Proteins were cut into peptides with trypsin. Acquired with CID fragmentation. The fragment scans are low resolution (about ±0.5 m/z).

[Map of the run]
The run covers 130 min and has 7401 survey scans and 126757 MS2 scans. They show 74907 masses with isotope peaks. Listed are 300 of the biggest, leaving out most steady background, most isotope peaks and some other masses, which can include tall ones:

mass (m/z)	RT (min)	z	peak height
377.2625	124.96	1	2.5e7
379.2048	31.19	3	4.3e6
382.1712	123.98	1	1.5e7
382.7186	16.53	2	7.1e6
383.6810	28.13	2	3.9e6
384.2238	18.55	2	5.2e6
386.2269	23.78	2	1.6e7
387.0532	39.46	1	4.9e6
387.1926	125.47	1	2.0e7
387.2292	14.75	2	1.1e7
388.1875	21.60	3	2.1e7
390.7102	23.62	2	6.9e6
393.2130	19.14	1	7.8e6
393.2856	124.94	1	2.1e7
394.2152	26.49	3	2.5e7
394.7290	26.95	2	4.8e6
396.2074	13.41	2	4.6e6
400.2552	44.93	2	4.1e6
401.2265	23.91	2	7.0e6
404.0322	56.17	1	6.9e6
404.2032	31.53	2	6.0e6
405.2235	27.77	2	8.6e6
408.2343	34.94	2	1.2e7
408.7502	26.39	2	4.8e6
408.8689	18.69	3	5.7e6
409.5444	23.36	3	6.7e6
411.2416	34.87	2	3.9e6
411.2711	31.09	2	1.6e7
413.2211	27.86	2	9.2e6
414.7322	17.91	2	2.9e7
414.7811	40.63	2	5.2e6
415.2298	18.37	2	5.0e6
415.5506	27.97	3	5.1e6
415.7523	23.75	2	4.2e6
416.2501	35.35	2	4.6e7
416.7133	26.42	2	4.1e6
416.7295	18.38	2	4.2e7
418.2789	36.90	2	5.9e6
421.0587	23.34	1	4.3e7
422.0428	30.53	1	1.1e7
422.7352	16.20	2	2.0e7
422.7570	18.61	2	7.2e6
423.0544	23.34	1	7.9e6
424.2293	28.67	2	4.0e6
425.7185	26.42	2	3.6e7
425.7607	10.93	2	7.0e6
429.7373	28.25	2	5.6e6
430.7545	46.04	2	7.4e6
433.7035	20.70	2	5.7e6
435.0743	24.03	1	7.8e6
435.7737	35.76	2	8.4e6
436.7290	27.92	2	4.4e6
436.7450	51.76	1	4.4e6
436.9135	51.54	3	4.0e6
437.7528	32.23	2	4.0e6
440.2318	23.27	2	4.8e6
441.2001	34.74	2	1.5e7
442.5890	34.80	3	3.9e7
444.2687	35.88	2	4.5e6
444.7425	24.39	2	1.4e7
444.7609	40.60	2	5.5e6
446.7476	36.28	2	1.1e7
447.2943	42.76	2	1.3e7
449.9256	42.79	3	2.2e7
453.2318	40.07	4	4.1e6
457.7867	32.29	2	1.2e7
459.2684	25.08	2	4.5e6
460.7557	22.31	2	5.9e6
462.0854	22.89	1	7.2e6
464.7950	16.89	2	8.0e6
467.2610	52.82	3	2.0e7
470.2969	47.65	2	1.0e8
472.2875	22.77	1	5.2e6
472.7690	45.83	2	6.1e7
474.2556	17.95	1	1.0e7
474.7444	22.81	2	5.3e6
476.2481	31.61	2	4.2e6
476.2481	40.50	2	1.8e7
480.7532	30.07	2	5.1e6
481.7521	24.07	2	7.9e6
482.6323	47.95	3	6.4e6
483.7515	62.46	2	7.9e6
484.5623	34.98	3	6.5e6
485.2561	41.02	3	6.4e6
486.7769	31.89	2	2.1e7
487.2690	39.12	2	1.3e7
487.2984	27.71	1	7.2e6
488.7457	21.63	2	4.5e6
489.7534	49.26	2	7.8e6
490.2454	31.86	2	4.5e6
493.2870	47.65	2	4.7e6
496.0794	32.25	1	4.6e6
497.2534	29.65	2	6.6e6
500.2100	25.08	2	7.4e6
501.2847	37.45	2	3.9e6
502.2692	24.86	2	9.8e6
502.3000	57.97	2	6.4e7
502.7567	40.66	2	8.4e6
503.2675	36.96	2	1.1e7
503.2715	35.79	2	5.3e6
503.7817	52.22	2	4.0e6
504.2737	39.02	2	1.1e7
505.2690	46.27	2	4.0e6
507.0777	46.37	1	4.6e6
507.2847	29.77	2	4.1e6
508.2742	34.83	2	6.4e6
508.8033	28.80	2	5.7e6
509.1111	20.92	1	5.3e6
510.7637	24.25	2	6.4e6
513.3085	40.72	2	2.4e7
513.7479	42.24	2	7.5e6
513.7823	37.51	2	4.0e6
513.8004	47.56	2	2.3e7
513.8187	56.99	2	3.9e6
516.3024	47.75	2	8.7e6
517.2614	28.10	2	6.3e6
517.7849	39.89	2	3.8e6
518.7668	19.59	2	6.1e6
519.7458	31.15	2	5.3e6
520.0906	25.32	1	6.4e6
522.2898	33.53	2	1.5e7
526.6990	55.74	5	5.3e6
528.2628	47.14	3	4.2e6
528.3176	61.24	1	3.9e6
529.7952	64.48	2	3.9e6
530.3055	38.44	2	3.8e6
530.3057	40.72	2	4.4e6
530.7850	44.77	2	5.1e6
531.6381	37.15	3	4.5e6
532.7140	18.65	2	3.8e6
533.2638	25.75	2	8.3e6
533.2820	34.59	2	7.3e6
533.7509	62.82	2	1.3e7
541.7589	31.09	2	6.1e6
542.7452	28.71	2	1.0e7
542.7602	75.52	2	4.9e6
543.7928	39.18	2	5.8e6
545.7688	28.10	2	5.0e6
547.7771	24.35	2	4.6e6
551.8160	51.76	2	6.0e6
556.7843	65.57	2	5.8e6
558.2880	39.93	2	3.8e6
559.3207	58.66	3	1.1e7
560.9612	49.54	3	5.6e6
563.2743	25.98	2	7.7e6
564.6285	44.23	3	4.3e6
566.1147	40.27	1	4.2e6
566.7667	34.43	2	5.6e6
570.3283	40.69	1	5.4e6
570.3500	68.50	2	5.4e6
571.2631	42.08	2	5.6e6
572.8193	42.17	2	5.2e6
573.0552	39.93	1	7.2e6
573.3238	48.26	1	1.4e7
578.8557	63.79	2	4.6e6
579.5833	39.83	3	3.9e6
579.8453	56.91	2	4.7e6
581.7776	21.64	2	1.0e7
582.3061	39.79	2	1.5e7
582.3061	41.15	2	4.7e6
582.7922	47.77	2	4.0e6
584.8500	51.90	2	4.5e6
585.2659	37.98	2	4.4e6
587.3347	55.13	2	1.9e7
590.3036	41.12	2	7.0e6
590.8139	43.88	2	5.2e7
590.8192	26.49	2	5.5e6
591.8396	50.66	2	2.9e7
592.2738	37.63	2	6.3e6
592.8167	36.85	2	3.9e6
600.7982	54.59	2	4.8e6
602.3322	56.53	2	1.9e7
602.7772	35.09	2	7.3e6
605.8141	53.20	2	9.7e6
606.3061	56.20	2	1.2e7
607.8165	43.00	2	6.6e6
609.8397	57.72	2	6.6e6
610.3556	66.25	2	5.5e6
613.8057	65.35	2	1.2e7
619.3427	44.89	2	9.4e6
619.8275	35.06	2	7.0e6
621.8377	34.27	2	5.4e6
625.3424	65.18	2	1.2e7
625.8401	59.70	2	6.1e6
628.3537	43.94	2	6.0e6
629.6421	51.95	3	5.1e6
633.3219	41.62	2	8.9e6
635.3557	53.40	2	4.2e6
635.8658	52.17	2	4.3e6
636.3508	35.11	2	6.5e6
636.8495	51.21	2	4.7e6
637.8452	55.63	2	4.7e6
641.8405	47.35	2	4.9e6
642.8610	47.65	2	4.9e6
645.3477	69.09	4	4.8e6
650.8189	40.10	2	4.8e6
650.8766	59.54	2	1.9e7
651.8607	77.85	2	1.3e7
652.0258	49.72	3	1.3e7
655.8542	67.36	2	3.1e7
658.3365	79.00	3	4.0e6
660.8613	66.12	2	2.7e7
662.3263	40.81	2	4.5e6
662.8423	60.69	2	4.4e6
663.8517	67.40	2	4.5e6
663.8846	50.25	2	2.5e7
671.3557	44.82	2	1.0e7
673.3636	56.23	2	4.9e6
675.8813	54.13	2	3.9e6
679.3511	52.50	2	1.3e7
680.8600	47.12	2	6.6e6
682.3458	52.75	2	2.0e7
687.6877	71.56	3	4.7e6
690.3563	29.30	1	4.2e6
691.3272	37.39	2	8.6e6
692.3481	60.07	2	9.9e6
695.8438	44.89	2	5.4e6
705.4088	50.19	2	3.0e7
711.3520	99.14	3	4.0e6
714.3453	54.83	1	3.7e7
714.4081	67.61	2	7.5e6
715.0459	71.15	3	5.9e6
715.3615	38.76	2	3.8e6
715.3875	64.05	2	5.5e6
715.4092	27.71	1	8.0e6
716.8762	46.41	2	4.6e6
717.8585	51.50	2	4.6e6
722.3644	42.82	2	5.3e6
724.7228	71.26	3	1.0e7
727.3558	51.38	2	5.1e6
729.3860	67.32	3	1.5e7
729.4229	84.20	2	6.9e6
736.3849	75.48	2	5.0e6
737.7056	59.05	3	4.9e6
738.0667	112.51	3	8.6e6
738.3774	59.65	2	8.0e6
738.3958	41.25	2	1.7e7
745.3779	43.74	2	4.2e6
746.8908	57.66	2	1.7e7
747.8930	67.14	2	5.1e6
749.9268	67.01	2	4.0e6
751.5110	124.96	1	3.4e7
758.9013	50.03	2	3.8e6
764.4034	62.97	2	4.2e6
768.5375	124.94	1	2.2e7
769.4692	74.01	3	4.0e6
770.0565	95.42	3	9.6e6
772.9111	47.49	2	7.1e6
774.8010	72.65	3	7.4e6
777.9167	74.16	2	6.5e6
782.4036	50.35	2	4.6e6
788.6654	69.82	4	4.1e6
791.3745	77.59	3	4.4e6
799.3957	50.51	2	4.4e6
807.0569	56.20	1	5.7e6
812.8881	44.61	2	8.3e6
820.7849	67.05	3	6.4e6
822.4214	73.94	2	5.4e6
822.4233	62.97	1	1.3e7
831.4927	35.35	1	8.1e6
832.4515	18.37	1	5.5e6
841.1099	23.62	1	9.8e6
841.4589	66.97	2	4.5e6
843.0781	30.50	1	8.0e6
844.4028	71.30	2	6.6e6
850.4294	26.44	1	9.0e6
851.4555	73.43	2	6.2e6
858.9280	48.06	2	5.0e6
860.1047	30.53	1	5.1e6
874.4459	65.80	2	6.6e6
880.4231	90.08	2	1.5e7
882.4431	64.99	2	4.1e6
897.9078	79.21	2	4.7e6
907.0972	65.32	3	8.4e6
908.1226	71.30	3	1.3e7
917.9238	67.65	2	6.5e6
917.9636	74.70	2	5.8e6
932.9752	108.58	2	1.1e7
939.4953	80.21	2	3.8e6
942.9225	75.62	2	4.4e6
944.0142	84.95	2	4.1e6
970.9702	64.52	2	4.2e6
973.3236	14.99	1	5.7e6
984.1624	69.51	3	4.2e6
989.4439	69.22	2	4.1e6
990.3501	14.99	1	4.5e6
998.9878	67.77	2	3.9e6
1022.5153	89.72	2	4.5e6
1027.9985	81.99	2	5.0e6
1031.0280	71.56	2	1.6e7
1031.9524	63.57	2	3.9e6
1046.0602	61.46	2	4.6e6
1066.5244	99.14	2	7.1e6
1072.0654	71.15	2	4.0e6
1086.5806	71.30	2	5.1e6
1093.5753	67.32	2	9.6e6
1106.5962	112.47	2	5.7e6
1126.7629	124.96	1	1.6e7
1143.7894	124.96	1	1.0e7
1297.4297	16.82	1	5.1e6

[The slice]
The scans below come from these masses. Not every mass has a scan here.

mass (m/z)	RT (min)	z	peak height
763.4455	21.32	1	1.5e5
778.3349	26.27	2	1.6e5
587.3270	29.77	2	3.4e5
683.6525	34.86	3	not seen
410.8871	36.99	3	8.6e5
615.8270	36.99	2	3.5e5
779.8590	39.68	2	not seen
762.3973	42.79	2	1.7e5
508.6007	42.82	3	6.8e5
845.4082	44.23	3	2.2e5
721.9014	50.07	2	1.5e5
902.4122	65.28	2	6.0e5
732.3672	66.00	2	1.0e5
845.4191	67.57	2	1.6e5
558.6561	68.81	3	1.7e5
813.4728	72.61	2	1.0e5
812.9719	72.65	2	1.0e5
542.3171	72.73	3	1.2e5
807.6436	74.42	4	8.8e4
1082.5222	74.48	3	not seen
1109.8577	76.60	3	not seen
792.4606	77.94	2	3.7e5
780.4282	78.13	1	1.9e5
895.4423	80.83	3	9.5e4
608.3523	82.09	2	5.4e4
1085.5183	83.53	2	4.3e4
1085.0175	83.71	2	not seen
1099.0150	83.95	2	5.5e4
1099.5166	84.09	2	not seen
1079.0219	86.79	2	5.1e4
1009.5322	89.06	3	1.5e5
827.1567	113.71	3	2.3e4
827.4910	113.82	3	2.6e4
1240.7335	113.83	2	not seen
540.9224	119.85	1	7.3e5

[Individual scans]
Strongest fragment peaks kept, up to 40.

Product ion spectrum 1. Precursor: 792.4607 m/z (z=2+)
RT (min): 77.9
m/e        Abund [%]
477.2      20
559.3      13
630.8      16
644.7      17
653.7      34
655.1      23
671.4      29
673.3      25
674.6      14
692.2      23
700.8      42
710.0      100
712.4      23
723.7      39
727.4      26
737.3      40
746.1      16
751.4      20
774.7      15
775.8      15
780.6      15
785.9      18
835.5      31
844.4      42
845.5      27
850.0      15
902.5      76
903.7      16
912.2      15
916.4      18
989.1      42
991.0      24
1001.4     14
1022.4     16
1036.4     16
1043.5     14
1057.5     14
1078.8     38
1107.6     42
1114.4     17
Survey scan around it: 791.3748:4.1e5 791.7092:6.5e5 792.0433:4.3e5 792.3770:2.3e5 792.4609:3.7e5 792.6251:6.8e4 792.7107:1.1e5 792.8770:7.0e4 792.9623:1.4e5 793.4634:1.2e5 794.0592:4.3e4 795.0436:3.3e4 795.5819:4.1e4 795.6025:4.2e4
Assignments: -
Candidate: no peptide assigned

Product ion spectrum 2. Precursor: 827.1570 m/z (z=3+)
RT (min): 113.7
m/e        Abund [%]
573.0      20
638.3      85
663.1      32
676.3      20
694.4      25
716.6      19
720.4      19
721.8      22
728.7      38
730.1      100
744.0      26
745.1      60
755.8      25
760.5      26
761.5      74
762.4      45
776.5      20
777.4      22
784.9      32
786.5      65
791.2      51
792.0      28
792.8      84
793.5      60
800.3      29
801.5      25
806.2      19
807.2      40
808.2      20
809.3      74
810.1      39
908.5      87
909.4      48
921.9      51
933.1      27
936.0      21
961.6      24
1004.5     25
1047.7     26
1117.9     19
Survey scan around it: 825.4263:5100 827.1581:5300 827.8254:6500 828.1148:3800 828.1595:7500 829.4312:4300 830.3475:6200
Assignments:
* 761.5 = y7
* 908.5 = y8 +F
* 921.9 = y17^2
* 638.3 = b6
* 961.6 = b9 +PLL
* 694.4 = b13^2
* 730.1 = b14^2 +A
* 786.5 = b15^2 +L
* 1117.9 = b21^2
* 1004.5 = y9-NH3
* 777.4 = b15-H2O^2
* 762.4 = y7 13C
* 909.4 = y8 13C
Candidate: LGIQLLPLLPISEALFPDVGFVK
Probability: 60%

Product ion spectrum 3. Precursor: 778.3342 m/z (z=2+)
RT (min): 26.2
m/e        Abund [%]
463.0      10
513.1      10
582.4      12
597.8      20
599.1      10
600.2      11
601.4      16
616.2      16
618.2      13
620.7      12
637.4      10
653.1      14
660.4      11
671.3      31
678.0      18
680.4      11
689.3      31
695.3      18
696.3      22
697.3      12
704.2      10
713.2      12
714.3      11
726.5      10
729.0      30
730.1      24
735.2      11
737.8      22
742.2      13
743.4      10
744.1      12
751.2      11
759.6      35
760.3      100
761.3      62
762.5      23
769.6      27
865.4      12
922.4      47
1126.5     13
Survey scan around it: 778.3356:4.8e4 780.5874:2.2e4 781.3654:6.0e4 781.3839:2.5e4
Assignments:
* 637.4 = y6
* 751.2 = y8 +GG
* 865.4 = y10 +GG
* 922.4 = y11 +G
* 1126.5 = y13 +GF
* 620.7 = y15^2 +GG
* 678.0 = y17^2 +GG
* 616.2 = b9-H2O
* 769.6 = prec-H2O^2
Candidate: SGGGGGGGFGGGGGGYGGQR
Probability: 90%

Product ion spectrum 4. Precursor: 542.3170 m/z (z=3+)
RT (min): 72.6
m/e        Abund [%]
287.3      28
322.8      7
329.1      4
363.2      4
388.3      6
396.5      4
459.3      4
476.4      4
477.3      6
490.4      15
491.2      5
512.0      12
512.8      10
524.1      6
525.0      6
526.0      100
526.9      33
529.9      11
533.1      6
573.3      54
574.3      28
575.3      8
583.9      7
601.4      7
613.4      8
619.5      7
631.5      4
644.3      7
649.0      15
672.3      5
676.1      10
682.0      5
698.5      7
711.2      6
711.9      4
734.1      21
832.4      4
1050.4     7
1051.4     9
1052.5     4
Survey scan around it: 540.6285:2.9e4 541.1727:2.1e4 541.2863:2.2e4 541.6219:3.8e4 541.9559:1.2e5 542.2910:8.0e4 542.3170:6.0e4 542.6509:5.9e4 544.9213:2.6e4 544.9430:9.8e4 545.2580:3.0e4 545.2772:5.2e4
Assignments:
* 388.3 = y4
* 459.3 = y5 +A
* 601.4 = y7 +AA
* 672.3 = y8 +A
* 613.4 = y15^2
* 649.0 = y16^2 +A
* 698.5 = y17^2 +V
* 734.1 = y18^2 +A
* 329.1 = b4
* 477.3 = b12^2
* 583.9 = b15^2 +AAA
* 619.5 = b16^2 +A
* 676.1 = b17^2 +L
Candidate: SAAVAGAVGGVLAAAALAGK
Probability: 90%

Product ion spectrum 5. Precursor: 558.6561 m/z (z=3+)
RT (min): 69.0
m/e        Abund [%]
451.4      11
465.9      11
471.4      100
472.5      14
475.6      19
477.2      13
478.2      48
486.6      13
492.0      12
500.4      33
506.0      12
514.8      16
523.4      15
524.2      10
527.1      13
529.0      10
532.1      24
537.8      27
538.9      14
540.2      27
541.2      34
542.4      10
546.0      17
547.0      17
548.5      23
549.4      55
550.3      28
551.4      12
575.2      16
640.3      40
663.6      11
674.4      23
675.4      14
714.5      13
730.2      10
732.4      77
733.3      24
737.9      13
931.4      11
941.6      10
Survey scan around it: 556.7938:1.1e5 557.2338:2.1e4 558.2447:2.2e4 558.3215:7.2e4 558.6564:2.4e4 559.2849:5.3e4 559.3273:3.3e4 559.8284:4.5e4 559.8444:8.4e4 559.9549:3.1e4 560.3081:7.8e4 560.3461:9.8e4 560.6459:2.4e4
Assignments:
* 575.2 = y5
* 674.4 = y6 +V
* 941.6 = y9 +PAV
* 471.4 = y9^2
* 732.4 = b6
* 500.4 = b9^2 +PAV
* 714.5 = b13^2 or b6-H2O
* 733.3 = b6 13C
Candidate: KDDFLLPAVVEVTVK with an M+1 precursor
Probability: 70%

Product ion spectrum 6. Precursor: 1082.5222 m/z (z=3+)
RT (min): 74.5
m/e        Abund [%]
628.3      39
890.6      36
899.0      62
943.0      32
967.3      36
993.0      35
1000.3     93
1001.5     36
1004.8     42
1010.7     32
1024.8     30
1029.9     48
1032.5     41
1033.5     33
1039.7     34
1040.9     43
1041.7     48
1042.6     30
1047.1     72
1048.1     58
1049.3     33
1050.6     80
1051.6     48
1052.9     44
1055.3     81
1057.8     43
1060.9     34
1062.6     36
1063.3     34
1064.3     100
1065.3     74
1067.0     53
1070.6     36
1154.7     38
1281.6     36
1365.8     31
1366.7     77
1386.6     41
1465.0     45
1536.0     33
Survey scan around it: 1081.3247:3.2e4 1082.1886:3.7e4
Assignments:
* 1000.3 = y9
* 1004.8 = y19^2
* 628.3 = b5
* 1050.6 = b9
* 1386.6 = b25^2
* 1001.5 = y9 13C
* 1051.6 = b9 13C
Candidate: LDDHFPLVIWQTGSGTQSNM(+15.99)NANEVIANR with an M+2 precursor
Probability: 35%
Competing matches: LDDHFPLVIWQTGSGTQSNM(+15.99)N(+0.98)ANEVIANR with an M+1 precursor (confidence 10%); LDDHFPLVIWQTGSGTQSNM(+15.99)NAN(+0.98)EVIANR with an M+1 precursor (confidence 5%)

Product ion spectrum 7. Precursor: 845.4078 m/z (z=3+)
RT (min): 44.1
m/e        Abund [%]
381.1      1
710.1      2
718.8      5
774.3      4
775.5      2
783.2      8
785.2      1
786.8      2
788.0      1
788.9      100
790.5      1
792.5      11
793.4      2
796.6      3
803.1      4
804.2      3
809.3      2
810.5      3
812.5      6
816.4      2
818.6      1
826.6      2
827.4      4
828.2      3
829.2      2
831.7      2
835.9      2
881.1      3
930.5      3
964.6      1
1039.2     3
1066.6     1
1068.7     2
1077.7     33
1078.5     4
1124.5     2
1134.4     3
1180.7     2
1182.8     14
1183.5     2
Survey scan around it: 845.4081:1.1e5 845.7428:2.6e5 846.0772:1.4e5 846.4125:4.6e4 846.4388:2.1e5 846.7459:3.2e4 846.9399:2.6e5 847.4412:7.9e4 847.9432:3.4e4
Assignments:
* 774.3 = y6
* 930.5 = y8 +GV
* 1077.7 = y20^2
* 718.8 = y20^3
* 1134.4 = y21^2 +L
* 1182.8 = y22^2 +P
* 788.9 = y22^3
* 812.5 = y23^3 +A
* 803.1 = b16^2
* 831.7 = b17^2 +G
* 881.1 = b18^2 +V
* 1180.7 = b23^2
* 775.5 = y6 13C
Candidate: VAPLPEDRPAEDGAGEGVNEQDLR
Probability: 99%

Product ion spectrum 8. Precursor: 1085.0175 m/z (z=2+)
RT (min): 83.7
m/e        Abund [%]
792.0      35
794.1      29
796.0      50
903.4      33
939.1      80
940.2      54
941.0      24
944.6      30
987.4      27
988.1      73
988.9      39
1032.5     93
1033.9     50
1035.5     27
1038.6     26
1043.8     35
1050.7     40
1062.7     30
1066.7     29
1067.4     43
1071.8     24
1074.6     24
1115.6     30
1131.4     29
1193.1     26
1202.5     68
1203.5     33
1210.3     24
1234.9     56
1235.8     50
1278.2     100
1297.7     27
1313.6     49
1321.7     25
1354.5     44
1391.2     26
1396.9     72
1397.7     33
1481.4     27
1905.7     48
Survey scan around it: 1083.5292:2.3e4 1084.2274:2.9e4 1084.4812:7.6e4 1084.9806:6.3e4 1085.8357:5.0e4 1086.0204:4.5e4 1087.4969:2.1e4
Assignments:
* 903.4 = y7
* 1032.5 = y8 +E
* 1131.4 = y9 +V
* 1202.5 = y10 +A
* 1038.6 = b9
* 1203.5 = y10 13C
Candidate: FVGYLEEEAVESYTEYLK
Probability: 60%

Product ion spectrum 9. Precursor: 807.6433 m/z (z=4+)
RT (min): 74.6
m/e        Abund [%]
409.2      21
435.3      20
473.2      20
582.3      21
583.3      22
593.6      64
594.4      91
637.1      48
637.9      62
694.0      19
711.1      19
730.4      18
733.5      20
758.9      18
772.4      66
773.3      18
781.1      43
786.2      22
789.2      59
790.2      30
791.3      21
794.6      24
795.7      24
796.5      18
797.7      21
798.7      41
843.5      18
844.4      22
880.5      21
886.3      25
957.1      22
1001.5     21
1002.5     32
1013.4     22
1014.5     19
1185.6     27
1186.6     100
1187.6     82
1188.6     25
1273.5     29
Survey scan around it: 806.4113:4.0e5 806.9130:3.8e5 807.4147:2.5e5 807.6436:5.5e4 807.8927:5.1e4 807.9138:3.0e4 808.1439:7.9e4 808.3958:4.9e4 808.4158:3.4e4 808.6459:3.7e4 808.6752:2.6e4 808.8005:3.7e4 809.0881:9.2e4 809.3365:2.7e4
Assignments:
* 473.2 = y4
* 886.3 = y8
* 781.1 = y14^2
* 733.5 = b12^2
* 844.4 = y16-H2O^2
Candidate: LDDHFPLVIWQTGSGTQSNMNANEVIANR
Probability: 60%

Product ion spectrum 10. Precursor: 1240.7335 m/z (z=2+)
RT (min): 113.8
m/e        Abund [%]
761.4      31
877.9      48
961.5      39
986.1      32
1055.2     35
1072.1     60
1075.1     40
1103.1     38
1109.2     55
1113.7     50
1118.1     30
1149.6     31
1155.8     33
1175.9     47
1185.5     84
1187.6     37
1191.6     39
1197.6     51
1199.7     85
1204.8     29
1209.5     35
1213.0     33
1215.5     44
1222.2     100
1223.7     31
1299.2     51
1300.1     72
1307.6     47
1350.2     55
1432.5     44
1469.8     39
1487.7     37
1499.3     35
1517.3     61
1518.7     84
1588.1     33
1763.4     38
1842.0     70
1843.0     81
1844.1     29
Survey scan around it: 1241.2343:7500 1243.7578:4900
Assignments:
* 761.4 = y7
* 1518.7 = y14
* 1842.0 = y17 +PLL
* 961.5 = b9
* 1204.8 = y11-NH3
* 1843.0 = y17 13C
Candidate: LGIQLLPLLPISEALFPDVGFVK with an M+1 precursor
Probability: 30%

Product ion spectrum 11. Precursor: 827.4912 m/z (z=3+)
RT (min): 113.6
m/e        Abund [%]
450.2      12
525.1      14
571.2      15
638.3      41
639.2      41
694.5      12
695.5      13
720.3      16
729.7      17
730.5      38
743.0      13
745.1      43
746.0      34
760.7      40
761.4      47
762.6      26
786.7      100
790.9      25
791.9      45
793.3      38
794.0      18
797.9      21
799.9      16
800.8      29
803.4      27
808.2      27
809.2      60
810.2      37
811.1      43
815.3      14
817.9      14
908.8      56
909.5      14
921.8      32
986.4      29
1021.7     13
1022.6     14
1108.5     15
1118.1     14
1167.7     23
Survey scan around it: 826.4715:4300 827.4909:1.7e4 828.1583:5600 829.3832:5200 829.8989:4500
Assignments:
* 450.2 = y4
* 761.4 = y7 +PDV
* 1021.7 = y9 +LF
* 921.8 = y17^2
* 525.1 = b5
* 638.3 = b6 +L
* 694.5 = b13^2
* 729.7 = b14^2 +A
* 786.7 = b15^2 +L
* 908.8 = b17^2 +FP
* 1118.1 = b21^2
* 762.6 = y7 13C
Candidate: LGIQLLPLLPISEALFPDVGFVK with an M+1 precursor
Probability: 90%

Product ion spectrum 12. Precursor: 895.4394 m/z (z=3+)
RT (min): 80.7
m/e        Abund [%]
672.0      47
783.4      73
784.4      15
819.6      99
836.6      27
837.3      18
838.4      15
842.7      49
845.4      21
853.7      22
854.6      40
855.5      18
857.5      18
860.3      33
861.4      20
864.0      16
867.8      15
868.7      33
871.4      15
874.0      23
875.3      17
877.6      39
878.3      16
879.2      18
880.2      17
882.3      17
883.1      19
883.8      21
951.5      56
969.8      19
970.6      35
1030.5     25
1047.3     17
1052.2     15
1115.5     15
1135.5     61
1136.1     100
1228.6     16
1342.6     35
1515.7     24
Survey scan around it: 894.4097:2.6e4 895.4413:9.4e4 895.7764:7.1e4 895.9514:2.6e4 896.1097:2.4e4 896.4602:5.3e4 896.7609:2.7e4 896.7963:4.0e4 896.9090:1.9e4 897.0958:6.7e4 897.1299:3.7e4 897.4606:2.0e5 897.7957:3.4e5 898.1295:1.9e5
Assignments:
* 783.4 = y7
* 854.6 = y8 +A
* 969.8 = y17^2
* 1135.5 = y20^2 +PAY
* 819.6 = y21^3 +W
* 842.7 = b14^2
* 951.5 = b16^2 +FA
* 1115.5 = a9
* 672.0 = y12^2 or b11^2
* 1228.6 = y21^2 or y11-NH3
* 1342.6 = y12 or b11
* 784.4 = y7 13C
* 855.5 = y8 13C
Candidate: IDWPAYPHYQAPEDFAPIILDGR
Probability: 90%

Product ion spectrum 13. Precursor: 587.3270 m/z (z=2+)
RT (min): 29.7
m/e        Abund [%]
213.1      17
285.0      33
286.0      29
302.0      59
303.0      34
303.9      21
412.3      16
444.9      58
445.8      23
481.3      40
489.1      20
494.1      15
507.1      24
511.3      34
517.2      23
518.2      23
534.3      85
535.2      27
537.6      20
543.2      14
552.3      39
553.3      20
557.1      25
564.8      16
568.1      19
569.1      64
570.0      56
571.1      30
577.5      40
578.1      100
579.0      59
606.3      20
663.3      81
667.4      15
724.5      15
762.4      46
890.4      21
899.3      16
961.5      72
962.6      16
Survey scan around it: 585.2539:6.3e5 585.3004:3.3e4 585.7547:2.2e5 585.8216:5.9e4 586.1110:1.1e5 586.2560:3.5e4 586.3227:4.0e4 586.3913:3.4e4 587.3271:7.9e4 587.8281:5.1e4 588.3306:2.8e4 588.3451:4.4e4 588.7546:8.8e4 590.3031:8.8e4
Assignments:
* 507.1 = y5
* 606.3 = y6 +V
* 663.3 = y7 +G
* 762.4 = y8 +V
* 890.4 = y9 +Q
* 961.5 = y10 +A
* 481.3 = y10^2
* 213.1 = b2 +IV
* 412.3 = b4 +AQ
* 511.3 = b5 +V
* 667.4 = b7 +GV
* 724.5 = b8 +G
* 578.1 = prec-H2O^2
* 962.6 = y10 13C
Candidate: IVAQVGVGDTSK
Probability: 99%

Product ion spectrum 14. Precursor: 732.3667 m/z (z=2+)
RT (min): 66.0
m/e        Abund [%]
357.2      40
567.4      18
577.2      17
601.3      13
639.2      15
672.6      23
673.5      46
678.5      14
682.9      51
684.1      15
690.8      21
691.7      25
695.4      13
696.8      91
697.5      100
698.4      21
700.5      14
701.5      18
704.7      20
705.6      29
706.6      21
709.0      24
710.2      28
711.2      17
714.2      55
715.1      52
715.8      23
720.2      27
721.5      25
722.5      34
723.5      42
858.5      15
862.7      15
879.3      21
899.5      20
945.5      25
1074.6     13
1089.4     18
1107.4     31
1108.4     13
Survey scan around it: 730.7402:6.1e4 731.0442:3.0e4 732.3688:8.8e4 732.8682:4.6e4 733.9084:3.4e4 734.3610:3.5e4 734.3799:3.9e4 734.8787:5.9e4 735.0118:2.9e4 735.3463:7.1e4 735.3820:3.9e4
Assignments:
* 357.2 = y3 +PIK
* 567.4 = y5 +PI
* 858.5 = y7 +MC(+57.02)
* 945.5 = y8 +S
* 1074.6 = y9 +E
* 1107.4 = b9
* 879.3 = b7-H2O
* 1089.4 = b9-H2O
* 723.5 = prec-H2O^2
* 1108.4 = b9 13C
Candidate: EFLESMC(+57.02)PIPIK
Probability: 90%

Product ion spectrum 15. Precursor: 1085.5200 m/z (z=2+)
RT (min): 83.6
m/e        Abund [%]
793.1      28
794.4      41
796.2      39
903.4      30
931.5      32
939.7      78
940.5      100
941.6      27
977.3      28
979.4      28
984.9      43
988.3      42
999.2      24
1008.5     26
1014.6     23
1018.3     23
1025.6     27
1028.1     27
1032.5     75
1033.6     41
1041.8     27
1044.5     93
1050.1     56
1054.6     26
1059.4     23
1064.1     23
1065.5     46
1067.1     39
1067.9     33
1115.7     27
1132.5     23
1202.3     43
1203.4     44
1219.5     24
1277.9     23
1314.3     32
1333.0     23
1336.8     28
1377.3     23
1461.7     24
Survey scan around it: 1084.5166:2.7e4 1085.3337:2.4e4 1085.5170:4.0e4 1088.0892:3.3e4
Assignments:
* 903.4 = y7
* 1032.5 = y8 +E
* 1202.3 = y10 +AV
* 1033.6 = y8 13C
Candidate: FVGYLEEEAVESYTEYLK with an M+1 precursor
Probability: 60%

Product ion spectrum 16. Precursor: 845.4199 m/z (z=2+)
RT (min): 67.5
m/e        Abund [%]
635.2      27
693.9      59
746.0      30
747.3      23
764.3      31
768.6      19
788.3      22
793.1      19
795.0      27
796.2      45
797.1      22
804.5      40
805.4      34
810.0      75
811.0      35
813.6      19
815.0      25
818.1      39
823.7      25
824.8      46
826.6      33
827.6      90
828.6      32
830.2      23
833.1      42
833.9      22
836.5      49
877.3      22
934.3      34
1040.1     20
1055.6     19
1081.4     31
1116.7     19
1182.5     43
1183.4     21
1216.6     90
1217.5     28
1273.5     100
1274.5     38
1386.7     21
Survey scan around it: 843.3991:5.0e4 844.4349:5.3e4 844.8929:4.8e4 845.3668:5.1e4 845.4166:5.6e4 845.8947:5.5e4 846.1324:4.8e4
Assignments:
* 635.2 = y6
* 764.3 = y7 +E
* 877.3 = y8 +L
* 1216.6 = y11 +PEL
* 1273.5 = y12 +G
* 1386.7 = y13 +L
* 693.9 = y13^2
* 813.6 = b8
* 1055.6 = b10 +LE
* 747.3 = y7-NH3
* 836.5 = prec-H2O^2
* 1217.5 = y11 13C
* 1274.5 = y12 13C
Candidate: FGVLGPELLEGSNDDK
Probability: 90%

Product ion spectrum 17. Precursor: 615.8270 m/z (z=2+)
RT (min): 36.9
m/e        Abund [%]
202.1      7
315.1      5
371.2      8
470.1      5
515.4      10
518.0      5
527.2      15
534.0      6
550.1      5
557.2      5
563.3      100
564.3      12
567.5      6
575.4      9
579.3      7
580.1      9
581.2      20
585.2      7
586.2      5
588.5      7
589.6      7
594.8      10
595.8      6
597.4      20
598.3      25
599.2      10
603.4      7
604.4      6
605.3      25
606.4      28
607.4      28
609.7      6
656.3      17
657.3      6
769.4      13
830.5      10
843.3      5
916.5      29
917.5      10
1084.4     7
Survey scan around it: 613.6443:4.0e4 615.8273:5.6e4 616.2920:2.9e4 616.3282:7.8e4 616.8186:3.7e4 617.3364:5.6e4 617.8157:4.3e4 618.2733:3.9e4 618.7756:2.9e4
Assignments:
* 371.2 = y3 +SHK
* 470.1 = y4 +V
* 527.2 = y5 +G
* 656.3 = y6 +E
* 769.4 = y7 +I
* 916.5 = y8 +F
* 515.4 = y9^2 +I
* 202.1 = b2 +SN
* 315.1 = b3 +I
* 575.4 = b5 +FI
* 1084.4 = b10
* 563.3 = y10-H2O^2
* 557.2 = b5-H2O
* 843.3 = b8-NH3
* 657.3 = y6 13C
* 917.5 = y8 13C
Candidate: SNIFIEGVSHK
Probability: 99%

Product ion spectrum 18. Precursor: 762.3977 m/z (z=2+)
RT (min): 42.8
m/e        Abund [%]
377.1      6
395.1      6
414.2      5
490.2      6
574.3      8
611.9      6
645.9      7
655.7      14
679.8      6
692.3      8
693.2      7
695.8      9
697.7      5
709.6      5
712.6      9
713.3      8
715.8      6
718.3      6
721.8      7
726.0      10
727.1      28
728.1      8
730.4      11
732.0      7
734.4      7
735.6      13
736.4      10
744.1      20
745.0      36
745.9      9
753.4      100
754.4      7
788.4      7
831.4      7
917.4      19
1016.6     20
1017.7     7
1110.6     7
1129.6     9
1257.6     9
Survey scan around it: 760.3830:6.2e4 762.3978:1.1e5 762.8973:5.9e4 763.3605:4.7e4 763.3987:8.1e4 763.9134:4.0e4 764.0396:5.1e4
Assignments:
* 414.2 = y4
* 574.3 = y5 +C(+57.02)
* 788.4 = y7 +TL
* 917.4 = y8 +E
* 1016.6 = y9 +V
* 1129.6 = y10 +I
* 1257.6 = y11 +Q
* 395.1 = b3 +EHQ
* 1110.6 = b9
* 377.1 = b3-H2O
* 490.2 = b4-H2O
* 718.3 = b6-H2O
* 753.4 = prec-H2O^2
* 1017.7 = y9 13C
Candidate: EHQIVETLC(+57.02)PGLK
Probability: 99%

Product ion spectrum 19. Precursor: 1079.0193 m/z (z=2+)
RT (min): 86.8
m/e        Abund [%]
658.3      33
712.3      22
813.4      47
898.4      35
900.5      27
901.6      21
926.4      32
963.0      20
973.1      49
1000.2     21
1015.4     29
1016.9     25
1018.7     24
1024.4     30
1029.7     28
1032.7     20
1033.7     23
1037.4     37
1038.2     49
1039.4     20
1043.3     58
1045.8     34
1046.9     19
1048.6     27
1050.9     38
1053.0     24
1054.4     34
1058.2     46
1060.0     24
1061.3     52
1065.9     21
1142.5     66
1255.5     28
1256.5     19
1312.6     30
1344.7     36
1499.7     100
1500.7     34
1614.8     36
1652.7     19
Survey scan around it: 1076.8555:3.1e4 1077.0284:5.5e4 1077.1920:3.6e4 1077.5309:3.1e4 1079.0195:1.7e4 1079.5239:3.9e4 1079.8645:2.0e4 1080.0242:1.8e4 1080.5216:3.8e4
Assignments:
* 712.3 = y5
* 813.4 = y6 +T
* 926.4 = y7 +L
* 1142.5 = y9 +SE
* 1255.5 = y10 +L
* 1499.7 = y12 +PF
* 1614.8 = y13 +D
* 973.1 = y16^2 +MQA
* 1029.7 = y17^2 +L
* 658.3 = b6
* 1015.4 = b9 +PFL
* 1344.7 = b12 +SEL
* 1256.5 = y10 13C
* 1500.7 = y12 13C
Candidate: VLMQADPFLSELTNMYER
Probability: 99%

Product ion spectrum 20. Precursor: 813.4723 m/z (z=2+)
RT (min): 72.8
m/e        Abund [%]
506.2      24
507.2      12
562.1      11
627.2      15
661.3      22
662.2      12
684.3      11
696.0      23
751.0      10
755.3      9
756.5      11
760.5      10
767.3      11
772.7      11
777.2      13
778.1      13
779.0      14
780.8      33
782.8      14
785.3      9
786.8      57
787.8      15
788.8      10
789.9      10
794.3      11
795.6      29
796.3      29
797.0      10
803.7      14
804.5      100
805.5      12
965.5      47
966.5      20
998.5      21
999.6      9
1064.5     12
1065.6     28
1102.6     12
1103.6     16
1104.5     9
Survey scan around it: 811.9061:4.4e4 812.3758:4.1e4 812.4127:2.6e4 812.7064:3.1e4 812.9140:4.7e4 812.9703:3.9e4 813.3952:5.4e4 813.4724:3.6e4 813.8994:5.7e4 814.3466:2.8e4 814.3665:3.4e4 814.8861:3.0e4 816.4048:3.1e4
Assignments: -
Candidate: unassigned

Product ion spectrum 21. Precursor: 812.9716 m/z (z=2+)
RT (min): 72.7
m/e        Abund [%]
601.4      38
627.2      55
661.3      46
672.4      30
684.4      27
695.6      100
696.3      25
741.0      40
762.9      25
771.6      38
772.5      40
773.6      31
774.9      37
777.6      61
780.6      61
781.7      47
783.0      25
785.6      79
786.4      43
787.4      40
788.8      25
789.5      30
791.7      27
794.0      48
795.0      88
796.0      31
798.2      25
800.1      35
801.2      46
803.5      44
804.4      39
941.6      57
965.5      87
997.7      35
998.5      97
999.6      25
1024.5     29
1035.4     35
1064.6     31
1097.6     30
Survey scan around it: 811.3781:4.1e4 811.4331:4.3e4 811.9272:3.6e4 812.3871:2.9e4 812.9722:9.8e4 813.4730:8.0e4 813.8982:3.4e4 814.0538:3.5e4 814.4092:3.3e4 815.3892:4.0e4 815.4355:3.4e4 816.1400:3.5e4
Assignments:
* 601.4 = y7
* 672.4 = y8 +A
* 785.6 = y9 +L
* 941.6 = y11 +GV
* 998.5 = y12 +G
* 1097.6 = y13 +V
* 627.2 = b8
* 684.4 = b9 +G
* 1024.5 = b13
* 786.4 = y9 13C
* 999.6 = y12 13C
Candidate: SAAVAGAVGGVLAAAALAGK
Probability: 90%

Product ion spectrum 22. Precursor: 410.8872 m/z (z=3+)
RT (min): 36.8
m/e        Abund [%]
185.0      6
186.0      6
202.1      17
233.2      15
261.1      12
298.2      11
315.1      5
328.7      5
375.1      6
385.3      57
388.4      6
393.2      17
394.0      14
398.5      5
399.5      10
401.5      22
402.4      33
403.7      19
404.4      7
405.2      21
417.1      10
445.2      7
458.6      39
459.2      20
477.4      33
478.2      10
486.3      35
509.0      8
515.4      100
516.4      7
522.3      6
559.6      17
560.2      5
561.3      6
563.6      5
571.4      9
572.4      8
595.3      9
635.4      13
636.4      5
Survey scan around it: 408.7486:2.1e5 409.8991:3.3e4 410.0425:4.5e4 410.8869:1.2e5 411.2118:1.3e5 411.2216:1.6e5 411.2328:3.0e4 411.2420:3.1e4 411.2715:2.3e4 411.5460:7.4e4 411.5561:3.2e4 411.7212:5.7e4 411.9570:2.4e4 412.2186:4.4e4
The same neutral mass as scan 17, in a different charge state and at about the same time. Recurring here: scan 17's b2, b3 and y9^2.
Assignments:
* 328.7 = y6^2
* 385.3 = y7^2 +I
* 458.6 = y8^2 +F
* 515.4 = y9^2 +I
* 202.1 = b2 +SN
* 315.1 = b3 +I
* 185.0 = b2-NH3
* 298.2 = b3-NH3
* 445.2 = b4-NH3
* 405.2 = prec-H2O^3
Candidate: SNIFIEGVSHK
Probability: 99%

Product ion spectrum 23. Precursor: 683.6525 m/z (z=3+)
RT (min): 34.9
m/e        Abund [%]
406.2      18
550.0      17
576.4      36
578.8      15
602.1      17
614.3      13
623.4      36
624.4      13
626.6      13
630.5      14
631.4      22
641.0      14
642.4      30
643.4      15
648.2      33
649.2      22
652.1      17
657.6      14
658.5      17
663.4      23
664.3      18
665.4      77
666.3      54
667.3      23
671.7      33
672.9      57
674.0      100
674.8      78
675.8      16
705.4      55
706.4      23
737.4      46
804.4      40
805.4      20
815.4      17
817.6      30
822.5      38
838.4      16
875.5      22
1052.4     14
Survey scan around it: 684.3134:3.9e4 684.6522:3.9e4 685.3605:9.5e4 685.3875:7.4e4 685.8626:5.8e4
Assignments:
* 406.2 = y4
* 576.4 = y6 +GL
* 705.4 = y7 +E
* 804.4 = y8 +V
* 875.5 = y9 +A
* 817.6 = y15^2
* 642.4 = b6
* 623.4 = b11^2
* 672.9 = b12^2 +V
* 737.4 = b13^2 +E
* 822.5 = b15^2 +GL
* 578.8 = b10-H2O^2
* 614.3 = b11-H2O^2 or a6
* 643.4 = b6 13C
* 706.4 = y7 13C
* 805.4 = y8 13C
Candidate: KEASPEEC(+57.02)DQAVEGLSTAK
Probability: 90%

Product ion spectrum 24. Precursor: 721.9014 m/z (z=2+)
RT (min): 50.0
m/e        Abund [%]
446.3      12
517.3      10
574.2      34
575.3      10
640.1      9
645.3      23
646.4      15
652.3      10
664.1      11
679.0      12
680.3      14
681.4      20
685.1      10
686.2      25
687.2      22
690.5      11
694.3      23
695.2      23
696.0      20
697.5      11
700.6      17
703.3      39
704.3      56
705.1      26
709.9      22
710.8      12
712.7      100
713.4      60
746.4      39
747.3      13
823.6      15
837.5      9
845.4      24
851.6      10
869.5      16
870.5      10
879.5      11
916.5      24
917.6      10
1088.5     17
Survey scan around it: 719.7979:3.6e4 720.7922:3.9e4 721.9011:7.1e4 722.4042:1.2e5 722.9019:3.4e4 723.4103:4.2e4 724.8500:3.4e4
Assignments:
* 446.3 = y4
* 517.3 = y5 +A
* 574.2 = y6 +G
* 645.3 = y7 +A
* 746.4 = y8 +T
* 845.4 = y9 +V
* 916.5 = y10 +A
* 1088.5 = y12 +TA
* 697.5 = b7
* 869.5 = b9 +TA
* 680.3 = b7-NH3
* 712.7 = prec-H2O^2
* 575.3 = y6 13C
* 747.3 = y8 13C
* 870.5 = b9 13C
* 917.6 = y10 13C
Candidate: QLLTAAVTAGAAEAR
Probability: 99%

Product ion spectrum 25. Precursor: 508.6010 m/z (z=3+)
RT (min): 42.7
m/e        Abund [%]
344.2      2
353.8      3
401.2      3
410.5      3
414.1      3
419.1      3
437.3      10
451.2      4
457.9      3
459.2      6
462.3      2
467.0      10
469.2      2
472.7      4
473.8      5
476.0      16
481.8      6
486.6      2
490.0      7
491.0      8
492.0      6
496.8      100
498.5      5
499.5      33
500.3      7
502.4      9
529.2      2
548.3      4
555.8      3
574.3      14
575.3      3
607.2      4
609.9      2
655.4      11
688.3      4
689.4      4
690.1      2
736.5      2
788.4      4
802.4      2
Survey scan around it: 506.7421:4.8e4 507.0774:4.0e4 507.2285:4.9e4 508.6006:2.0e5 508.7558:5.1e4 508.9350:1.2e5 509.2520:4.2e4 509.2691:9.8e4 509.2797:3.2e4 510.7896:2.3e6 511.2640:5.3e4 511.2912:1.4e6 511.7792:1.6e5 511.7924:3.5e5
Same neutral mass as scan 18, at another charge and at about the same time. Shared peaks include that scan's y4, y5 and y7.
Assignments:
* 414.1 = y4
* 574.3 = y5 +C(+57.02)
* 344.2 = y6^2 +L
* 788.4 = y7 +T
* 607.2 = b5
* 476.0 = b8^2 +ETL
* 467.0 = b8-H2O^2
* 575.3 = y5 13C
Candidate: EHQIVETLC(+57.02)PGLK
Probability: 99%

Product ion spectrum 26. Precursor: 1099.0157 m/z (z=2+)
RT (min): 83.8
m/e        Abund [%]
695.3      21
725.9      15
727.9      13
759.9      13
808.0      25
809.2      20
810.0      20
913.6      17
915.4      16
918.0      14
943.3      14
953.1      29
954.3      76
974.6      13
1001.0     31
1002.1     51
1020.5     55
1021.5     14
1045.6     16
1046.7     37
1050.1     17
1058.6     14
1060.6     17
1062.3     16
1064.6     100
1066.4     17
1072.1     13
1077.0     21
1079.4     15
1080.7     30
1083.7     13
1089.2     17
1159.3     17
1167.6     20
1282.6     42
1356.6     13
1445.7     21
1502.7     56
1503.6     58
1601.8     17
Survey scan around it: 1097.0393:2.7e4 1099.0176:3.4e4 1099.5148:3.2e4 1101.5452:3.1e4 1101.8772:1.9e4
Assignments:
* 1020.5 = y9
* 1167.6 = y10 +F
* 1282.6 = y11 +D
* 1445.7 = y12 +Y
* 1502.7 = y13 +G
* 1601.8 = y14 +V
* 695.3 = b6
* 915.4 = b8 +GY
* 1021.5 = y9 13C
* 1503.6 = y13 13C
Candidate: GDYFLVGYDFPSYIDAQAR
Probability: 90%

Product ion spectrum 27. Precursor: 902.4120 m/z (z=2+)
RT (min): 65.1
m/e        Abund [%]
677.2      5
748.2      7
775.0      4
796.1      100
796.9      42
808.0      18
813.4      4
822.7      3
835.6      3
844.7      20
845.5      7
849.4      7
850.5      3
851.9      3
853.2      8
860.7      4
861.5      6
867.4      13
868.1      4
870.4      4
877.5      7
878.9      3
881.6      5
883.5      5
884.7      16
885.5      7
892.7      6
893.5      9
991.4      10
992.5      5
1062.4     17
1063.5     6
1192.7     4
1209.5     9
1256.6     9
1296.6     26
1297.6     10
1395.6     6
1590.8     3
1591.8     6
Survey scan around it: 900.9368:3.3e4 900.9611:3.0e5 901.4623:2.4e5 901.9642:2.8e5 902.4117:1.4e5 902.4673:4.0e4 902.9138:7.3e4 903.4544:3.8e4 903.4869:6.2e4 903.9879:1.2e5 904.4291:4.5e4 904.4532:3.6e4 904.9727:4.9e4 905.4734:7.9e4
Assignments:
* 677.2 = y7
* 748.2 = y8 +A
* 991.4 = y10 +NE
* 1062.4 = y11 +A
* 1209.5 = y12 +F
* 1296.6 = y13 +S
* 1395.6 = y14 +V
* 813.4 = b8
* 893.5 = prec-H2O^2
* 992.5 = y10 13C
* 1063.5 = y11 13C
* 1297.6 = y13 13C
Candidate: GFGFVSFANEADADSAAK
Probability: 90%

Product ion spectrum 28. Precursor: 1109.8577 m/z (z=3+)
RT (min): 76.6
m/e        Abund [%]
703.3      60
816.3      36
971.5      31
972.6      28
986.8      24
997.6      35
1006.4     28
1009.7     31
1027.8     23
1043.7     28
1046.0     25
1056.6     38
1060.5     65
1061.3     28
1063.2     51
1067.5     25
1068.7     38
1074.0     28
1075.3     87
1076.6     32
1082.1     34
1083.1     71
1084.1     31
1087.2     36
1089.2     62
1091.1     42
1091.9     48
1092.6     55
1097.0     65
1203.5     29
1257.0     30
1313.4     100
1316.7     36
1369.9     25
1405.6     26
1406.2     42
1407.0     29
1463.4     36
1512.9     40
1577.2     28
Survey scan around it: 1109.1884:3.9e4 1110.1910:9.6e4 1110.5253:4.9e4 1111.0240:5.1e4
Assignments:
* 703.3 = y6
* 816.3 = y7 +L
* 1075.3 = y9 +C(+57.02)V
* 1203.5 = y10 +Q
* 1316.7 = y11 +L
* 1006.4 = b18^2
* 1063.2 = b19^2 +L
* 1257.0 = b22^2 +QC(+57.02)V
* 1313.4 = b23^2 +L
* 1405.6 = b25^2 +NA
* 1512.9 = b27^2 +DV
* 1577.2 = b28^2 +E
* 1369.9 = b24^2 or y12-H2O
* 1463.4 = y26^2 or b26^2
Candidate: NC(+57.02)QILHVEQEVTGDDTTALQC(+57.02)VLNADVER
Probability: 90%

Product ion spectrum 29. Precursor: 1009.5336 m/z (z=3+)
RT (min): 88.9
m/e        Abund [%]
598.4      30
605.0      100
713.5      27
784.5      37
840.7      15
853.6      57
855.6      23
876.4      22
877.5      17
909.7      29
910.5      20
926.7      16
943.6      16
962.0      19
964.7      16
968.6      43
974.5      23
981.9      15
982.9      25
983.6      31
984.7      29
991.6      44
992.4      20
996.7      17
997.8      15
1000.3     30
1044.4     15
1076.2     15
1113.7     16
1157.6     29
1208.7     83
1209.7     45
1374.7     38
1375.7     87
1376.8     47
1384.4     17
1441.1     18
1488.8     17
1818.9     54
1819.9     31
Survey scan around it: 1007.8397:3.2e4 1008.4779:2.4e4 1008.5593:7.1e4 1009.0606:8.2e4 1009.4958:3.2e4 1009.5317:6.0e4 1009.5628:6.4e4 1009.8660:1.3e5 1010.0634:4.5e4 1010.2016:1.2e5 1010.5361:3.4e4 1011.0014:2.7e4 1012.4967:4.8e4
Assignments:
* 598.4 = y6
* 713.5 = y7 +D
* 784.5 = y8 +A
* 855.6 = y9 +A
* 926.7 = y10 +A
* 983.6 = y11 +G
* 1208.7 = y13 +PQ
* 605.0 = y13^2
* 840.7 = y18^2
* 1076.2 = y23^2
* 876.4 = b8
* 853.6 = b17^2
* 1818.9 = b18 +L
* 1157.6 = b24^2
* 1384.4 = b29^2
* 1441.1 = b30^2 +I
* 1209.7 = y13 13C
* 1819.9 = b18 13C
Candidate: FGQSPVFIASTLVEDGGLPQGAAADPAGLIK
Probability: 90%

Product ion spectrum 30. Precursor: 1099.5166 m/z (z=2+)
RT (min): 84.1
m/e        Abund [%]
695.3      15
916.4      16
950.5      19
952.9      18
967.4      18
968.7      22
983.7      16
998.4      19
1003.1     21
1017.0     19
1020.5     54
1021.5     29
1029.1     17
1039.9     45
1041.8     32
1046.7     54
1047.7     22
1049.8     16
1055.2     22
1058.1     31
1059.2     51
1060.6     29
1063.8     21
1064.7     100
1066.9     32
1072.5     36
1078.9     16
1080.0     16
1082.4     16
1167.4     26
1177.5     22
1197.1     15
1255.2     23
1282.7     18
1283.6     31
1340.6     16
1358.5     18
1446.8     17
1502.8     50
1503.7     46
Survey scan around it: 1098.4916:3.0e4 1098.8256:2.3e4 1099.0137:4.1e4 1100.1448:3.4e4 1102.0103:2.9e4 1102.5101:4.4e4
Assignments:
* 1020.5 = y9
* 1167.4 = y10 +F
* 1282.7 = y11 +D
* 1502.8 = y13 +GY
* 695.3 = b6
* 1177.5 = b10
* 1021.5 = y9 13C
* 1503.7 = y13 13C
Candidate: GDYFLVGYDFPSYIDAQAR with an M+1 precursor
Probability: 60%

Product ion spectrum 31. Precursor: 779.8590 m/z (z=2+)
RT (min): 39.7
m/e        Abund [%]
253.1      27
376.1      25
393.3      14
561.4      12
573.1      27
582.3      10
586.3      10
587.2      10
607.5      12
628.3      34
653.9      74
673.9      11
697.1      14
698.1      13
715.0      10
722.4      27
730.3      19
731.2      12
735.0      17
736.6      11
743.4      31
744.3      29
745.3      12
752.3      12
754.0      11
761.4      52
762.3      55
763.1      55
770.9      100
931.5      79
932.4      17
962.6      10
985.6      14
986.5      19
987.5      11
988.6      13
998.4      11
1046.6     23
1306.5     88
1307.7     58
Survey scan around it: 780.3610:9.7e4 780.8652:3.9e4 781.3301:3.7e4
Assignments:
* 561.4 = y5
* 763.1 = y7 +SD
* 931.5 = y9 +PA
* 1046.6 = y10 +D
* 1306.5 = y12 +PY
* 653.9 = y12^2
* 722.4 = y13^2 +H
* 253.1 = b2 +DH
* 628.3 = b5 +PYD
* 998.4 = b9
* 770.9 = prec-H2O^2
* 932.4 = y9 13C
* 1307.7 = y12 13C
Candidate: DHPYDPASDSVLSR
Probability: 90%

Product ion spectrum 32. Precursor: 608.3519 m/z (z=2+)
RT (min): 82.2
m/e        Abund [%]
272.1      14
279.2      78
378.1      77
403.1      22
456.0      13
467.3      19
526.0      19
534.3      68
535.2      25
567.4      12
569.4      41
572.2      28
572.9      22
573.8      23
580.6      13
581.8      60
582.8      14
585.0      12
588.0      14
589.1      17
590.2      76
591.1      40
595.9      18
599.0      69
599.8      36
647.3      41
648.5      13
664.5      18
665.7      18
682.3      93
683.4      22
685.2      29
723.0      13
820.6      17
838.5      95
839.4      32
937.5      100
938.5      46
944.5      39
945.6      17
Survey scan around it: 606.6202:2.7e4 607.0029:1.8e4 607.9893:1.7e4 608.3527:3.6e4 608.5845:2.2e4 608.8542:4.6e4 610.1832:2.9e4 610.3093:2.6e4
Assignments:
* 279.2 = y2 +PY
* 378.1 = y3 +V
* 534.3 = y5 +GV
* 647.3 = y6 +I
* 944.5 = y9 +PSL
* 272.1 = b3 +GLT
* 569.4 = b6 +PSL
* 682.3 = b7 +I
* 838.5 = b9 +GV
* 937.5 = b10 +V
* 664.5 = b7-H2O
* 599.0 = prec-H2O^2
* 535.2 = y5 13C
* 683.4 = b7 13C
* 839.4 = b9 13C
* 938.5 = b10 13C
* 945.6 = y9 13C
Candidate: GLTPSLIGVVPY
Probability: 99%

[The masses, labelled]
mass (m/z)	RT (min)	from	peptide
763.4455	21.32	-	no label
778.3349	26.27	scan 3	SGGGGGGGFGGGGGGYGGQR
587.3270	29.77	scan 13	IVAQVGVGDTSK
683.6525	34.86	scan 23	KEASPEEC(+57.02)DQAVEGLSTAK
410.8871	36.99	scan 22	SNIFIEGVSHK
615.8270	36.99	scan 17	SNIFIEGVSHK
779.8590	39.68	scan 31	DHPYDPASDSVLSR
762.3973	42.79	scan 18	EHQIVETLC(+57.02)PGLK
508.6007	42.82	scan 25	EHQIVETLC(+57.02)PGLK
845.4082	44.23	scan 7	VAPLPEDRPAEDGAGEGVNEQDLR
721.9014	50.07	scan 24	QLLTAAVTAGAAEAR
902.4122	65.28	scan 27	GFGFVSFANEADADSAAK
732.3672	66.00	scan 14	EFLESMC(+57.02)PIPIK
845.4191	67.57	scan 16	FGVLGPELLEGSNDDK
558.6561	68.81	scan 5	KDDFLLPAVVEVTVK with an M+1 precursor (uncertain)
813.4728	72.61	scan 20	no label
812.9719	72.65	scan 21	SAAVAGAVGGVLAAAALAGK
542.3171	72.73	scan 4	SAAVAGAVGGVLAAAALAGK
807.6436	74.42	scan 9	LDDHFPLVIWQTGSGTQSNMNANEVIANR (uncertain)
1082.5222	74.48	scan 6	LDDHFPLVIWQTGSGTQSNM(+15.99)NANEVIANR with an M+2 precursor (only a guess)
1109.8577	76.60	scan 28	NC(+57.02)QILHVEQEVTGDDTTALQC(+57.02)VLNADVER
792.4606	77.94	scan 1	no label
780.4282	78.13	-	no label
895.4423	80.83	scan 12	IDWPAYPHYQAPEDFAPIILDGR
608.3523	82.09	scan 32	GLTPSLIGVVPY
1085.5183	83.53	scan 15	FVGYLEEEAVESYTEYLK with an M+1 precursor (uncertain)
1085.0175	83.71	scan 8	FVGYLEEEAVESYTEYLK (uncertain)
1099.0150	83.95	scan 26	GDYFLVGYDFPSYIDAQAR
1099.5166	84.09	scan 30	GDYFLVGYDFPSYIDAQAR with an M+1 precursor (uncertain)
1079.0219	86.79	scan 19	VLMQADPFLSELTNMYER
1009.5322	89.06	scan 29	FGQSPVFIASTLVEDGGLPQGAAADPAGLIK
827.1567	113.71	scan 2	LGIQLLPLLPISEALFPDVGFVK (uncertain)
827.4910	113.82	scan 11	LGIQLLPLLPISEALFPDVGFVK with an M+1 precursor
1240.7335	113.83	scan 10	LGIQLLPLLPISEALFPDVGFVK with an M+1 precursor (only a guess)
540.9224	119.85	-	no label